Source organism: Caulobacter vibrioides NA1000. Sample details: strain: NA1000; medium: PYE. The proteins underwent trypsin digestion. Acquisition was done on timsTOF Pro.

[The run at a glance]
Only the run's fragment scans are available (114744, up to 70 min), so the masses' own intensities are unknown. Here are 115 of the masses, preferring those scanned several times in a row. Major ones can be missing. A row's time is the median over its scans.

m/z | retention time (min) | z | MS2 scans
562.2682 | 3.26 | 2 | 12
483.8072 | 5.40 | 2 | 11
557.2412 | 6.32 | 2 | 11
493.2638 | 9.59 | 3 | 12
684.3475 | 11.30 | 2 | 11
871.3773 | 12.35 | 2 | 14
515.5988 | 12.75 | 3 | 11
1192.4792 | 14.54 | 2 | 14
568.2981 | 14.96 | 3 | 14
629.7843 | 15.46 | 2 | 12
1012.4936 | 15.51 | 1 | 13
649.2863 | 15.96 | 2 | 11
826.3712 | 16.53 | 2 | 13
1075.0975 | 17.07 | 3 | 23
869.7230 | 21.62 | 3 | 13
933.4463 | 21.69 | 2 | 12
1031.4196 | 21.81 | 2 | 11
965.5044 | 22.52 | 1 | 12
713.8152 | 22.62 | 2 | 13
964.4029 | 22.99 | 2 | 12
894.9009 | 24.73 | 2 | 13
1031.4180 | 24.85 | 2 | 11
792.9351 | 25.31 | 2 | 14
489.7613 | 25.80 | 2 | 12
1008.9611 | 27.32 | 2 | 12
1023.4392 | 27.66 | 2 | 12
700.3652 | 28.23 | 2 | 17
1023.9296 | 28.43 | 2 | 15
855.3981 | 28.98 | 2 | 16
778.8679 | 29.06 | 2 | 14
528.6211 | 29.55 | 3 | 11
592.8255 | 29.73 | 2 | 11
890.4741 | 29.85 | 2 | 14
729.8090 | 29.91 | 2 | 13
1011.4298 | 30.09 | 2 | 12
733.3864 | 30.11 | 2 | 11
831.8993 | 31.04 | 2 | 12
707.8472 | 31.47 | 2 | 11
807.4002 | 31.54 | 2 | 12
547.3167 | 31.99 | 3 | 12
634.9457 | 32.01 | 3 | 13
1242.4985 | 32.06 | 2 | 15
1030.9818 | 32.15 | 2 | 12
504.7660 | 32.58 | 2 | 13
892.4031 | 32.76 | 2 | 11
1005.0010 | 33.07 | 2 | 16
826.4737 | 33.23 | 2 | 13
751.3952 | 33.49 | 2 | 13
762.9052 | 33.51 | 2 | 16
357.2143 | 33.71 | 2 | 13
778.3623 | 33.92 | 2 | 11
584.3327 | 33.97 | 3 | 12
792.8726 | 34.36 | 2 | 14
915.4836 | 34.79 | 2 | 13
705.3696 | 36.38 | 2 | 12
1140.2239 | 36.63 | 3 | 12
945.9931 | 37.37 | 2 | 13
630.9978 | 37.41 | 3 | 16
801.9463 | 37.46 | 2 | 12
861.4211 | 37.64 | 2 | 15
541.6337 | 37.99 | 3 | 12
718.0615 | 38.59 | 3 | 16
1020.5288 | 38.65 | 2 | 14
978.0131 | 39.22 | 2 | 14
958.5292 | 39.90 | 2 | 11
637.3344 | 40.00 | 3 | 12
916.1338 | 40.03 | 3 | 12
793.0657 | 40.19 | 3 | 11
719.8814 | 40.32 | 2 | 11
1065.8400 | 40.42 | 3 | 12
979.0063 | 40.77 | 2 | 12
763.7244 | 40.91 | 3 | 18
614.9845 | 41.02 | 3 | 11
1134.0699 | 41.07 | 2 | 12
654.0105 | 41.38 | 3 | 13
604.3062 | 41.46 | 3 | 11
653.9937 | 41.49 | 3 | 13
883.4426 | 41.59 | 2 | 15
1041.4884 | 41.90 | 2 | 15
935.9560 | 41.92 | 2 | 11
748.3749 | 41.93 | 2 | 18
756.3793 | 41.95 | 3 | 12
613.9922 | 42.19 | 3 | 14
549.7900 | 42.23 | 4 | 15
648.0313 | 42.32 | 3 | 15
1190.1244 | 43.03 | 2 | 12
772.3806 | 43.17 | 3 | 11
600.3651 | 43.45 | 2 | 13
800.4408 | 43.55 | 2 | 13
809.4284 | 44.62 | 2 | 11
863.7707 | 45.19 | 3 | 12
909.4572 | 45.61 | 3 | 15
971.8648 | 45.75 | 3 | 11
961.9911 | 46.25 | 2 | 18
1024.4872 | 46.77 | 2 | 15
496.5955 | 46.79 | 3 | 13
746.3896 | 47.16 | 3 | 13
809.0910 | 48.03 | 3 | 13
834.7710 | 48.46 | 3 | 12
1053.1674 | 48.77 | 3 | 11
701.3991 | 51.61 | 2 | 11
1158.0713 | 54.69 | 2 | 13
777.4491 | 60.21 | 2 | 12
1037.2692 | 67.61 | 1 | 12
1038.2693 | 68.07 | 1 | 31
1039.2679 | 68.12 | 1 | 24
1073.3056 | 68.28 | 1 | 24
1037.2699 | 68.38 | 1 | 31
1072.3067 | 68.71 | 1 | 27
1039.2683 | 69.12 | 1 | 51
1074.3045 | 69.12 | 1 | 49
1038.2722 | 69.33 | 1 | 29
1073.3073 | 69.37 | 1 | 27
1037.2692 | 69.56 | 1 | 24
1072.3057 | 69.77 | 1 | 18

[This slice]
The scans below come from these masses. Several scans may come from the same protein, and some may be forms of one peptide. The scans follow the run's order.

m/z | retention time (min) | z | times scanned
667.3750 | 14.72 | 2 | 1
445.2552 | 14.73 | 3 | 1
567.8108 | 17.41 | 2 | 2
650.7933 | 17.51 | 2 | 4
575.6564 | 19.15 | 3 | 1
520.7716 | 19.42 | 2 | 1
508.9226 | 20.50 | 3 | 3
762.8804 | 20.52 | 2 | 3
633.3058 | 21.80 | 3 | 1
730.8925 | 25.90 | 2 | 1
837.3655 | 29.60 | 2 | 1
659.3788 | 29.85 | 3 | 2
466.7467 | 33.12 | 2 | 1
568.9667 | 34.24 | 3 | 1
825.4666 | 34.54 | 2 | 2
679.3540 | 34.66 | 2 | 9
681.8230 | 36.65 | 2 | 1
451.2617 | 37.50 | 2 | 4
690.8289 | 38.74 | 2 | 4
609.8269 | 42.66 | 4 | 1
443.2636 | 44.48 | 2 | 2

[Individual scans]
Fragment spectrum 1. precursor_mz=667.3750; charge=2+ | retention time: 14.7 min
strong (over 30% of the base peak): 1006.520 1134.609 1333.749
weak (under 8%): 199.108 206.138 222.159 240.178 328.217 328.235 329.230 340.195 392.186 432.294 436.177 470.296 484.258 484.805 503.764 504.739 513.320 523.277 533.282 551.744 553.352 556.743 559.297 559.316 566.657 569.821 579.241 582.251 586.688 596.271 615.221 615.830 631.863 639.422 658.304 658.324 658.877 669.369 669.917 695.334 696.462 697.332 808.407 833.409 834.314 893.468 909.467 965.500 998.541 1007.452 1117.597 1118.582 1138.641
Call: AKKPTLVYEER (confidence 99%)
Assignments: 199.108 (int PT); 328.235 (b3); 503.764 (y8^2+); 559.297 (y9-NH3^2+); 579.241 (y4-NH3); 596.271 (y4); 631.863 (y10^2+); 639.422 (b6); 658.877 (precursor-NH3^2+); 695.334 (y5); 808.407 (y6); 909.467 (y7); 1006.520 (y8); 1117.597 (y9-NH3); 1134.609 (y9); 1333.749 (precursor)

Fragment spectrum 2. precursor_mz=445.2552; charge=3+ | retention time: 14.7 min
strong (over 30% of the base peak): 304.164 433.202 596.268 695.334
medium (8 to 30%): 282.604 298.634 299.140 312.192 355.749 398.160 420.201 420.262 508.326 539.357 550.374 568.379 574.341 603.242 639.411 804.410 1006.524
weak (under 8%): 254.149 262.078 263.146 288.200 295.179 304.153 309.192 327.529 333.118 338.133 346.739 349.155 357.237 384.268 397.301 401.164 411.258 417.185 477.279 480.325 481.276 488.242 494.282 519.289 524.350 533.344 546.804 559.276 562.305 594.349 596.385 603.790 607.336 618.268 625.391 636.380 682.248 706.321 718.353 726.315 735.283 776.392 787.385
The same neutral mass as scan 1, in a different charge state and at about the same time. The peaks in common include scan 1's b6, y4, y5 and y8.
Call: AKKPTLVYEER (confidence 99%)
Assignments: 298.634 (y4^2+); 304.164 (y2); 312.192 (int PTL); 411.258 (int PTLV); 433.202 (y3); 508.326 (b5-H2O); 596.268 (y4); 639.411 (b6); 695.334 (y5); 1006.524 (y8)

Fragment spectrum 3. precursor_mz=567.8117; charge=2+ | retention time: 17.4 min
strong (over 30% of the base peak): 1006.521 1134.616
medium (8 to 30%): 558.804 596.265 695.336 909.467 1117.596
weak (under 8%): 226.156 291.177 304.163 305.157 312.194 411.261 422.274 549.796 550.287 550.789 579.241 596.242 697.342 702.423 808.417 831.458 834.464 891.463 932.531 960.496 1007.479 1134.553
Relative to scan 1, this peptide measures about 199.13 Da lighter. The peaks in common include that scan's y4, y5, y6, y7 and y8.
Call: KPTLVYEER (confidence 99%)
Assignments: 226.156 (b2); 304.163 (y2); 312.194 (int PTL); 411.261 (int PTLV); 422.274 (b4-H2O); 558.804 (precursor-H2O^2+); 579.241 (y4-NH3); 596.265 (y4); 695.336 (y5); 702.423 (b6); 808.417 (y6); 831.458 (b7); 891.463 (y7-H2O); 909.467 (y7); 960.496 (b8); 1006.521 (y8); 1134.616 (precursor)

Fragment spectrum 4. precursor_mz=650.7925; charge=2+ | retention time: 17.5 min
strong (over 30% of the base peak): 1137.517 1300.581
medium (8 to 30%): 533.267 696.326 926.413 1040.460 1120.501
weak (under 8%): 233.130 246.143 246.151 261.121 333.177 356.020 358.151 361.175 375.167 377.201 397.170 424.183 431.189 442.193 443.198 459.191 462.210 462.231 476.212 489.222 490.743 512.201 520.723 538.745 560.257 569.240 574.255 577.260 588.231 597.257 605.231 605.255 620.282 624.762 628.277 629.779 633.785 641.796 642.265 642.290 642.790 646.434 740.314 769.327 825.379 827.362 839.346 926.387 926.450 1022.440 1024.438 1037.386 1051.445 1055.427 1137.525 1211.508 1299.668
Call: YPNTEYATDAR (confidence 99%)
Assignments: 233.130 (a2); 246.151 (y2); 261.121 (b2); 375.167 (b3); 442.193 (int PNTE); 459.191 (b4-NH3); 462.231 (y4); 476.212 (b4); 533.267 (y5); 560.257 (y10-H2O^2+); 577.260 (a5); 588.231 (b5-NH3); 605.255 (b5); 641.796 (precursor-H2O^2+); 642.290 (precursor-NH3^2+); 642.790 (precursor-NH3^2+ isotope); 696.326 (y6); 825.379 (y7); 839.346 (b7); 926.413 (y8); 1022.440 (y9-H2O); 1040.460 (y9); 1055.427 (b9); 1120.501 (y10-NH3); 1137.517 (y10); 1300.581 (precursor)

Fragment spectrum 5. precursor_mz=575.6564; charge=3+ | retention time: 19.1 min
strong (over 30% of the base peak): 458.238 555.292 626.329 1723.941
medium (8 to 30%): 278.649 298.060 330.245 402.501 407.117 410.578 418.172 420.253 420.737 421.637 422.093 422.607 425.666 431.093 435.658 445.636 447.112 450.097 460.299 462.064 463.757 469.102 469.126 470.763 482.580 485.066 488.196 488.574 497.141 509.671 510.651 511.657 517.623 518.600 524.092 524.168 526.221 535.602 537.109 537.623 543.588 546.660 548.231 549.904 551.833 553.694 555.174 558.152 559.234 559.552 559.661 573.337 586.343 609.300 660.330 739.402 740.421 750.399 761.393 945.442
Call: ILSKDKEATLAPPGER (confidence 90%)
Assignments: 420.737 (y8^2+); 458.238 (y4); 555.292 (y5); 609.300 (y6-NH3); 626.329 (y6)

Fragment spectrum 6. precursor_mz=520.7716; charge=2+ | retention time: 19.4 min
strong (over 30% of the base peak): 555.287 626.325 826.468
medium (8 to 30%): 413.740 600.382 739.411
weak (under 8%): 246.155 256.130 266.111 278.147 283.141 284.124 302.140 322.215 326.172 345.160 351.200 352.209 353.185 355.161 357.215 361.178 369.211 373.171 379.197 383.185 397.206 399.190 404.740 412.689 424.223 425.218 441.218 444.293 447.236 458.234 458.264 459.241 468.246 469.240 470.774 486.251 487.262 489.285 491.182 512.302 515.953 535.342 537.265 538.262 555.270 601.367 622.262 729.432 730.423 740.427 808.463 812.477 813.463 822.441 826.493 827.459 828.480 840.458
Compared with scan 5, the neutral mass is about 684.42 Da lighter. The peaks in common include that scan's y4, y5 and y6.
Call: EATLAPPGER (confidence 99%)
Assignments: 278.147 (y5^2+); 284.124 (b3-H2O); 302.140 (b3); 357.215 (int ATLA); 361.178 (y3); 397.206 (b4-H2O); 458.234 (y4); 468.246 (b5-H2O); 486.251 (b5); 538.262 (y5-NH3); 555.287 (y5); 626.325 (y6); 739.411 (y7); 822.441 (y8-H2O); 840.458 (y8)

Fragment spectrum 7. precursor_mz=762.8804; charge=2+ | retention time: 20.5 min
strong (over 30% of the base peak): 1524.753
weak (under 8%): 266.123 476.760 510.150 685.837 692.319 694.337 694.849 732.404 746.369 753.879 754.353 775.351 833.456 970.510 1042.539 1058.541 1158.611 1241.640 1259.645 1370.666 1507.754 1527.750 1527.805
Call: HQTTSHTPEALFR (confidence 90%)
Assignments: 266.123 (b2); 476.760 (y8-H2O^2+); 685.837 (y12-NH3^2+); 692.319 (b6); 732.404 (y6); 753.879 (precursor-H2O^2+); 754.353 (precursor-NH3^2+); 775.351 (b7-H2O); 833.456 (y7); 970.510 (y8); 1158.611 (y10); 1241.640 (y11-H2O); 1259.645 (y11); 1370.666 (y12-NH3)

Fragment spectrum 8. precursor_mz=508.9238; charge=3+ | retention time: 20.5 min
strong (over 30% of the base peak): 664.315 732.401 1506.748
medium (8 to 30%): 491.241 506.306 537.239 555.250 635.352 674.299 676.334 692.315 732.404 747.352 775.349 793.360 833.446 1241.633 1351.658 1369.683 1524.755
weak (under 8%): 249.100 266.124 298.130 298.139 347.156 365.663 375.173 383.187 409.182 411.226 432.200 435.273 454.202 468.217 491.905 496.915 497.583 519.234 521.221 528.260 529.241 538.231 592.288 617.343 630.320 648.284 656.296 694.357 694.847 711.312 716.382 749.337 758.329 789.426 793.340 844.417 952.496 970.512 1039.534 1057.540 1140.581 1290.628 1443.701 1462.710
Same neutral mass as scan 7, in a different charge state and at about the same time. The peaks in common include scan 7's b2, b6, y6, y7 and y8.
Call: HQTTSHTPEALFR (confidence 99%)
Assignments: 249.100 (b2-NH3); 266.124 (b2); 298.139 (int PEA); 411.226 (int PEAL); 435.273 (y3); 468.217 (b4); 506.306 (y4); 537.239 (b5-H2O); 538.231 (b5-NH3); 555.250 (b5); 617.343 (y5-H2O); 630.320 (y11^2+); 635.352 (y5); 664.315 (a6); 674.299 (b6-H2O); 692.315 (b6); 694.357 (y12^2+); 732.404 (y6); 775.349 (b7-H2O); 793.360 (b7); 833.446 (y7); 952.496 (y8-H2O); 970.512 (y8); 1039.534 (y9-H2O); 1057.540 (y9); 1140.581 (y10-H2O); 1241.633 (y11-H2O); 1369.683 (y12-H2O); 1524.755 (precursor)

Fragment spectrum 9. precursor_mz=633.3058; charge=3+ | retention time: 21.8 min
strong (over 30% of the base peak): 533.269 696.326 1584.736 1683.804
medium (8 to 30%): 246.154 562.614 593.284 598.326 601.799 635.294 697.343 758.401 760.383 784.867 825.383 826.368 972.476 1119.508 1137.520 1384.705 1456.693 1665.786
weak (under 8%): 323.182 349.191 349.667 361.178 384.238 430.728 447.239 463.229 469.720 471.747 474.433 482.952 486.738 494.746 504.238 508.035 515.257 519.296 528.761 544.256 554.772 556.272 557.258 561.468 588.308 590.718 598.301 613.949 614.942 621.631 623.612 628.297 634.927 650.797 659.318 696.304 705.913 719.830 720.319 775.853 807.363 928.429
Relative to scan 4, the neutral mass is about 597.33 Da heavier. The peaks in common include that scan's y2, y5, y6, y7 and y10. Shifted by that mass: scan 4's b3 to 972.476 (b8 here).
Call: DVVQRYPNTEYATDAR (confidence 99%)
Assignments: 246.154 (y2); 361.178 (y3); 515.257 (y5-H2O); 528.761 (b9-NH3^2+); 533.269 (y5); 593.284 (b10-NH3^2+); 598.326 (b5); 601.799 (b10^2+); 650.797 (y11^2+); 696.326 (y6); 719.830 (y12-H2O^2+); 720.319 (y12-NH3^2+); 807.363 (y7-H2O); 825.383 (y7); 972.476 (b8); 1119.508 (y10-H2O); 1137.520 (y10); 1456.693 (y12); 1584.736 (y13); 1665.786 (y14-H2O); 1683.804 (y14)

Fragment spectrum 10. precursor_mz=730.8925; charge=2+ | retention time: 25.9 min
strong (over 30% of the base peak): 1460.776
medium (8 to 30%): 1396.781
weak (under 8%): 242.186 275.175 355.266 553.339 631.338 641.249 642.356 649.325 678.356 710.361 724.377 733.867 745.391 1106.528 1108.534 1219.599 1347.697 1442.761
Call: LKIDM[Oxidation]VNDQLAGK (confidence 90%)
Assignments: 242.186 (b2); 275.175 (y3); 355.266 (b3); 553.339 (b5-CH4SO); 631.338 (y6); 649.325 (b12-NH3^2+); 745.391 (y7); 1106.528 (y10); 1219.599 (y11); 1347.697 (y12); 1460.776 (precursor)

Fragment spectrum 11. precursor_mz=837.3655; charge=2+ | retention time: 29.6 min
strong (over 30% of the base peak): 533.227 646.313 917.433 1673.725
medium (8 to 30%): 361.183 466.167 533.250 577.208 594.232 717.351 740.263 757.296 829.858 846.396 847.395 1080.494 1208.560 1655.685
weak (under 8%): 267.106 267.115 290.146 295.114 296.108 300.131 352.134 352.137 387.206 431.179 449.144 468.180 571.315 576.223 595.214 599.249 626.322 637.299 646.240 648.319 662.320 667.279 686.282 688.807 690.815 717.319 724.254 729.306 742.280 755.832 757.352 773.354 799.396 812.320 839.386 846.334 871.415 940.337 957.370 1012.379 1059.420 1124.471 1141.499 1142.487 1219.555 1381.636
Call: YMGNQYAEAIGDADR (confidence 99%)
Assignments: 267.115 (a2); 290.146 (y2); 295.114 (b2); 300.131 (int GNQ); 352.134 (b3); 361.183 (y3); 449.144 (b4-NH3); 533.227 (y5); 576.223 (b5-H2O); 577.208 (b5-NH3); 594.232 (b5); 646.313 (y6); 717.351 (y7); 729.306 (a6); 740.263 (b6-NH3); 755.832 (y14^2+); 757.296 (b6); 846.396 (y8); 847.395 (y8 isotope); 917.433 (y9); 940.337 (b8-NH3); 957.370 (b8); 1080.494 (y10); 1124.471 (b10-NH3); 1141.499 (b10); 1208.560 (y11); 1673.725 (precursor)

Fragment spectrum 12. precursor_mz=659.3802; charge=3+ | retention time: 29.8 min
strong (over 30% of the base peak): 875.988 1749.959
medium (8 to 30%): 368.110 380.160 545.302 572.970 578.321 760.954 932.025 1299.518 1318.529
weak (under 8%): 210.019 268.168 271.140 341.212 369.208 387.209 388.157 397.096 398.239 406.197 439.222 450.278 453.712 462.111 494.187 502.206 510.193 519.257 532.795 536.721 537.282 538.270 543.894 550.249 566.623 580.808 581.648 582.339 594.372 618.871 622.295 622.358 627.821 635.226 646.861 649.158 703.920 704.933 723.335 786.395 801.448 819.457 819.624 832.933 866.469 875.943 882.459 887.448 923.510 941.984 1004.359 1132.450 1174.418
Call: LLNDNGLRPAVEPLKAGAK (confidence 99%)
Assignments: 341.212 (b3); 398.239 (y8-H2O^2+); 439.222 (b4-NH3); 532.795 (b10^2+); 582.339 (b11^2+); 618.871 (y12^2+); 646.861 (b12^2+); 703.920 (y14^2+); 760.954 (y15^2+); 866.469 (y17-H2O^2+); 923.510 (y18-NH3^2+); 932.025 (y18^2+); 1749.959 (y17)

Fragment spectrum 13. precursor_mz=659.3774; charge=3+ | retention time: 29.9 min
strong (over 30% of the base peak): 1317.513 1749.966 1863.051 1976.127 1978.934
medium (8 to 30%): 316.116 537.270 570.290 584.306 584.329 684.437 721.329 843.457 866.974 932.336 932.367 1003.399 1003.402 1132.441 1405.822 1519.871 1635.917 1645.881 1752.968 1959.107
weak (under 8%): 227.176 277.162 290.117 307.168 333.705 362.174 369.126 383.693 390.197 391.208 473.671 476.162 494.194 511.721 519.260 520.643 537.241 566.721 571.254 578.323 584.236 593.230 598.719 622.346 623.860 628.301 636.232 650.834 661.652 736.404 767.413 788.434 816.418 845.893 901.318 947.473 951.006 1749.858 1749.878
Call: LLNDNGLRPAVEPLKAGAK (confidence 90%)
Assignments: 227.176 (b2); 570.290 (b5); 684.437 (y7); 866.974 (y17-NH3^2+); 1635.917 (y16); 1749.966 (y17); 1863.051 (y18); 1976.127 (precursor)

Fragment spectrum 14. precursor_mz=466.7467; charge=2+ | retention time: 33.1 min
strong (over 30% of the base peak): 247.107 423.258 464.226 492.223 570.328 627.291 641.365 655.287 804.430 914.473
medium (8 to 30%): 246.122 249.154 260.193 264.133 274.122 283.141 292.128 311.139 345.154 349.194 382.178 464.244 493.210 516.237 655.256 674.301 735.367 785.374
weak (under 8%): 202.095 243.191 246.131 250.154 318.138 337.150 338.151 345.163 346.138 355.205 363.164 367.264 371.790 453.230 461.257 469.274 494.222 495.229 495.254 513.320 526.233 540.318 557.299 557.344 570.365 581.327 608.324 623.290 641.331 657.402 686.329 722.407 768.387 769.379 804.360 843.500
Call: QYAFYLK (confidence 99%)
Assignments: 260.193 (y2); 264.133 (a2); 274.122 (b2-H2O); 283.141 (int FY-CO); 292.128 (b2); 311.139 (int FY); 345.154 (b3-H2O); 346.138 (b3-NH3); 363.164 (b3); 423.258 (y3); 492.223 (b4-H2O); 493.210 (b4-NH3); 570.328 (y4); 641.365 (y5); 655.287 (b5-H2O); 804.430 (y6)

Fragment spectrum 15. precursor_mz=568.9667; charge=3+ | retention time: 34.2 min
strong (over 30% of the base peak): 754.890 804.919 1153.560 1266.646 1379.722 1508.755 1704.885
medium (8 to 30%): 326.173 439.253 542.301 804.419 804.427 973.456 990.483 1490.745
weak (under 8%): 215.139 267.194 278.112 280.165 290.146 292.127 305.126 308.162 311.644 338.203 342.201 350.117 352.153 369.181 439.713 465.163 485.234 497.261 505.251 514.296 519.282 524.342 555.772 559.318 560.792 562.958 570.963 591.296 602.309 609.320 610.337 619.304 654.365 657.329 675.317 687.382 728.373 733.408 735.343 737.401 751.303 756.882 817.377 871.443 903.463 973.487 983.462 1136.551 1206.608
Call: PVELLYSTGADRLDR (confidence 99%)
Assignments: 280.165 (y4^2+); 290.146 (y2); 308.162 (b3-H2O); 326.173 (b3); 342.201 (int VEL); 352.153 (int YST); 439.253 (b4); 519.282 (int ELLY); 542.301 (y4-NH3); 562.958 (precursor-H2O^3+); 657.329 (y5-NH3); 728.373 (y6-NH3); 754.890 (y13^2+); 756.882 (b14-H2O^2+); 804.427 (y14^2+); 903.463 (y8); 973.456 (y9-NH3); 990.483 (y9); 1136.551 (y10-NH3); 1153.560 (y10); 1266.646 (y11); 1379.722 (y12); 1490.745 (y13-H2O); 1508.755 (y13); 1704.885 (precursor)

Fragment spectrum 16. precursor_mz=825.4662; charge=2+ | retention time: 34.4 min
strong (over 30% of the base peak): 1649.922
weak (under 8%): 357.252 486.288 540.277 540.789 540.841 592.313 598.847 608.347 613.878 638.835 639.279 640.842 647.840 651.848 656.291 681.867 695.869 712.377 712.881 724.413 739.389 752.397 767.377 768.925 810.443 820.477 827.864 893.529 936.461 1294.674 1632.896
Call: LLNDN[Deamidated]GLRPAVEPLK (confidence 50%); LLN[Deamidated]DNGLRPAVEPLK (confidence 20%)
Assignments, assuming the first: 357.252 (y3); 486.288 (y4); 638.835 (b12-NH3^2+); 695.869 (b13^2+); 712.377 (y13^2+); 752.397 (b14^2+); 768.925 (y14^2+); 1649.922 (precursor)

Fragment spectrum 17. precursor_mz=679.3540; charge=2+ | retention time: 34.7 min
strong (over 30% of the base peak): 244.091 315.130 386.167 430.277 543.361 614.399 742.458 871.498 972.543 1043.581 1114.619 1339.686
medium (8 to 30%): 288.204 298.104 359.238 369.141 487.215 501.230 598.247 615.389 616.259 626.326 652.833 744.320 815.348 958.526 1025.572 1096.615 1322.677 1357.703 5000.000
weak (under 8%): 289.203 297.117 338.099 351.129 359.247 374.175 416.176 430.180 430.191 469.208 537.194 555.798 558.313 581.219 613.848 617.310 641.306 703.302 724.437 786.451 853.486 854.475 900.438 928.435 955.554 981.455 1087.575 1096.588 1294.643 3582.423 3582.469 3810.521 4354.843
Call: DQAATEQALAALR (confidence 99%)
Assignments: 244.091 (b2); 288.204 (y2); 297.117 (b3-H2O); 298.104 (b3-NH3); 315.130 (b3); 359.238 (y3); 369.141 (b4-NH3); 386.167 (b4); 430.191 (int ATEQ); 430.277 (y4); 469.208 (b5-H2O); 487.215 (b5); 543.361 (y5); 598.247 (b6-H2O); 614.399 (y6); 616.259 (b6); 742.458 (y7); 744.320 (b7); 815.348 (b8); 853.486 (y8-H2O); 854.475 (y8-NH3); 871.498 (y8); 900.438 (a9); 928.435 (b9); 972.543 (y9); 981.455 (b10-H2O); 1025.572 (y10-H2O); 1043.581 (y10); 1096.615 (y11-H2O); 1114.619 (y11); 1357.703 (precursor)

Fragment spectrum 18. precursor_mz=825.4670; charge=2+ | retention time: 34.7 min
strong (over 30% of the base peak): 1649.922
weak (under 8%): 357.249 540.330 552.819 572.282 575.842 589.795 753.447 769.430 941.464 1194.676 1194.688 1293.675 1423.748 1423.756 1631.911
Call: LLNDN[Deamidated]GLRPAVEPLK (confidence 40%)
Assignments: 357.249 (y3); 540.330 (y10^2+); 753.447 (y7); 1194.688 (y11); 1293.675 (b12); 1423.756 (y13); 1649.922 (precursor)

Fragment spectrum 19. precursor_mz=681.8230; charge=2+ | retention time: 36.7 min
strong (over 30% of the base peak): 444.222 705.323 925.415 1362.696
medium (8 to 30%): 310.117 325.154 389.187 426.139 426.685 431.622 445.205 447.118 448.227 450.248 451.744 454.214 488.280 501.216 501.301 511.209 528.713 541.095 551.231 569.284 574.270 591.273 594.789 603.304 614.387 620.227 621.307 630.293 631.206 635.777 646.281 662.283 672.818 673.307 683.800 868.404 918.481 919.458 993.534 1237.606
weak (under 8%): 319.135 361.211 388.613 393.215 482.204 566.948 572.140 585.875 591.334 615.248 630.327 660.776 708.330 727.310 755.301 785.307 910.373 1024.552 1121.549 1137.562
Call: N[Ammonia-loss]GAVLGYNFPGDR (confidence 70%)
Assignments: 325.154 (b4); 444.222 (y4); 454.214 (y8-H2O^2+); 482.204 (int GYNF); 569.284 (y10^2+); 574.270 (y5-NH3); 672.818 (precursor-H2O^2+); 673.307 (precursor-NH3^2+); 705.323 (y6); 868.404 (y7); 925.415 (y8); 1137.562 (y10)

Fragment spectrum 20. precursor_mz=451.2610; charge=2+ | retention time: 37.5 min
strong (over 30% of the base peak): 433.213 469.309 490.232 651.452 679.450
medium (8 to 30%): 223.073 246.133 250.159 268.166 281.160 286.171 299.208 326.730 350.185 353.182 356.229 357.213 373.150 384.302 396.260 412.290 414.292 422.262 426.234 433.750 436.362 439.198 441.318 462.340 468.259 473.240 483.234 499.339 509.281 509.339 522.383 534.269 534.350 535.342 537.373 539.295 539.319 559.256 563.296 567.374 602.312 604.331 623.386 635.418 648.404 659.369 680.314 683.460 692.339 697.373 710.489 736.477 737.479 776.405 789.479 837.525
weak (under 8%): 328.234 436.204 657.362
Call: KGLLGPLGM[Oxidation] (confidence 99%)
Assignments: 223.073 (y2); 268.166 (int LGP); 299.208 (b3); 412.290 (b4); 426.234 (y5-CH4SO); 433.213 (y4); 441.318 (a5); 469.309 (b5); 490.232 (y5); 539.319 (y6-CH4SO); 651.452 (a7); 679.450 (b7); 736.477 (b8)

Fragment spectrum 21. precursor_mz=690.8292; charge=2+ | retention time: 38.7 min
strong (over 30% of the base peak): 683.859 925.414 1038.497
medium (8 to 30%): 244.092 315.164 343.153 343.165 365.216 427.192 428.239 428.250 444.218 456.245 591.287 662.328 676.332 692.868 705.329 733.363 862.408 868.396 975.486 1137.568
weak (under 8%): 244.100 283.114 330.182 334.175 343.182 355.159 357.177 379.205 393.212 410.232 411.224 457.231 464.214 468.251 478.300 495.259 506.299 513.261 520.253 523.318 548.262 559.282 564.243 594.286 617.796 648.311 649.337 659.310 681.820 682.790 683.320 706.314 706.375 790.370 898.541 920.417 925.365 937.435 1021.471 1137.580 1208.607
Call: N[Deamidated]GAVLGYNFPGDR (confidence 98%)
Assignments: 244.092 (b3); 315.164 (a4); 334.175 (int LGY); 343.165 (b4); 427.192 (y4-NH3); 428.250 (a5); 444.218 (y4); 456.245 (b5); 495.259 (b6-H2O); 513.261 (b6); 591.287 (y5); 659.310 (b7-NH3); 676.332 (b7); 681.820 (precursor-H2O^2+); 705.329 (y6); 790.370 (b8); 868.396 (y7); 920.417 (b9-NH3); 925.414 (y8); 937.435 (b9); 1021.471 (y9-NH3); 1038.497 (y9); 1137.568 (y10); 1208.607 (y11)

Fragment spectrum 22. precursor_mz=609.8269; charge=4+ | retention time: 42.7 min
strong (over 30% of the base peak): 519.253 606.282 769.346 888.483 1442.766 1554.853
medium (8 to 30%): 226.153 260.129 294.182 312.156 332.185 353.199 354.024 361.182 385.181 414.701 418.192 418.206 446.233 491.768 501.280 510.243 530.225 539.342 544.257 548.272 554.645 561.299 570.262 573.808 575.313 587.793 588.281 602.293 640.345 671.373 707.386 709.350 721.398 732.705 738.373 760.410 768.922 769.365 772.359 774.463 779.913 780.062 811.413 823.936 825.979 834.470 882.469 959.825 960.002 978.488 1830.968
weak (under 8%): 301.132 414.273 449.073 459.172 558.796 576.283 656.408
Call: KPTLVYEERPVELLYSTGADR (confidence 90%)
Assignments: 226.153 (b2); 260.129 (y5^2+); 361.182 (y3); 385.181 (y7^2+); 418.206 (y4); 519.253 (y5); 558.796 (b9^2+); 588.281 (y6-H2O); 606.282 (y6); 721.398 (b12^2+); 768.922 (b13-H2O^2+); 769.346 (y7); 834.470 (b14^2+); 978.488 (y9-NH3); 1554.853 (b13); 1830.968 (b15)

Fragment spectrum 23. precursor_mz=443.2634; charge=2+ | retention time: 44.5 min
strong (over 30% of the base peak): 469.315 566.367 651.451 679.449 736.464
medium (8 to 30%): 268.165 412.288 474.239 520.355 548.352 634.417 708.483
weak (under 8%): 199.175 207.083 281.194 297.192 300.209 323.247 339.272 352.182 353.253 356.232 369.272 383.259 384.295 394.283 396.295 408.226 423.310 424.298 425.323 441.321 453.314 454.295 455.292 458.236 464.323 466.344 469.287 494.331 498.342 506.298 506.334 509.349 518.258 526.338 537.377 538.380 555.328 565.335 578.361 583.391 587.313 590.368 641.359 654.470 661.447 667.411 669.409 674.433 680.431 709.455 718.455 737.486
Relative to scan 20, the neutral mass is about 16.00 Da lighter. Recurring here: that scan's b4, b5, b7 and b8. Moved by the same mass: scan 20's y2 to 207.083, y5 to 474.239.
Call: KGLLGPLGM (confidence 99%)
Assignments: 207.083 (y2); 268.165 (int LGP); 281.194 (b3-H2O); 384.295 (a4); 394.283 (b4-H2O); 412.288 (b4); 441.321 (a5); 469.315 (b5); 474.239 (y5); 548.352 (b6-H2O); 566.367 (b6); 587.313 (y6); 651.451 (a7); 661.447 (b7-H2O); 679.449 (b7); 718.455 (b8-H2O); 736.464 (b8)

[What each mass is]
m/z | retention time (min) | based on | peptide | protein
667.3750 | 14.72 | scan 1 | AKKPTLVYEER | bamD
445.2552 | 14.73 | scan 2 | AKKPTLVYEER | bamD
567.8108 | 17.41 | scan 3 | KPTLVYEER | bamD
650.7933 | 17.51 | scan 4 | YPNTEYATDAR | bamD
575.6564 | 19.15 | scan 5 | ILSKDKEATLAPPGER | bamD
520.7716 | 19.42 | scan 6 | EATLAPPGER | bamD
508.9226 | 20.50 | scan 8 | HQTTSHTPEALFR | bamD
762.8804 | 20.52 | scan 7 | HQTTSHTPEALFR | bamD
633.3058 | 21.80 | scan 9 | DVVQRYPNTEYATDAR | bamD
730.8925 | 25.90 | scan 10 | LKIDM[Oxidation]VNDQLAGK | bamD
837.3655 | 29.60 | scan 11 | YMGNQYAEAIGDADR | bamD
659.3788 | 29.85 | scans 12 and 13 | LLNDNGLRPAVEPLKAGAK | bamD
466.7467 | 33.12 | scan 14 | QYAFYLK | bamD
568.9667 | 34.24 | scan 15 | PVELLYSTGADRLDR | bamD
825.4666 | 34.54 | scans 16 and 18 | LLNDN[Deamidated]GLRPAVEPLK (only a guess) | bamD, if the peptide is right
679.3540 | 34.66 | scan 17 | DQAATEQALAALR | bamD
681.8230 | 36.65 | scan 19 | N[Ammonia-loss]GAVLGYNFPGDR (uncertain) | bamD, if the peptide is right
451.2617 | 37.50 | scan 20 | KGLLGPLGM[Oxidation] | bamD
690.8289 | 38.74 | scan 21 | N[Deamidated]GAVLGYNFPGDR | bamD
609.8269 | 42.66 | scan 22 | KPTLVYEERPVELLYSTGADR | bamD
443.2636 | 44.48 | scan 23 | KGLLGPLGM | bamD

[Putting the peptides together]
- Scans 1, 2, 3, 4, 5, 6, 7, 8, 9, 10, 11, 12, 13, 14, 15, 17, 20, 21, 22 and 23: 16 peptides of Outer membrane protein assembly factor BamD (bamD, Q9A6U9). These scans cover residues 29-54, 89-103, 115-121, 135-176, 204-216, 233-245, 253-271, 278-293 and 297-305 of its 305 residues. Scans 16, 18 and 19 may belong here too.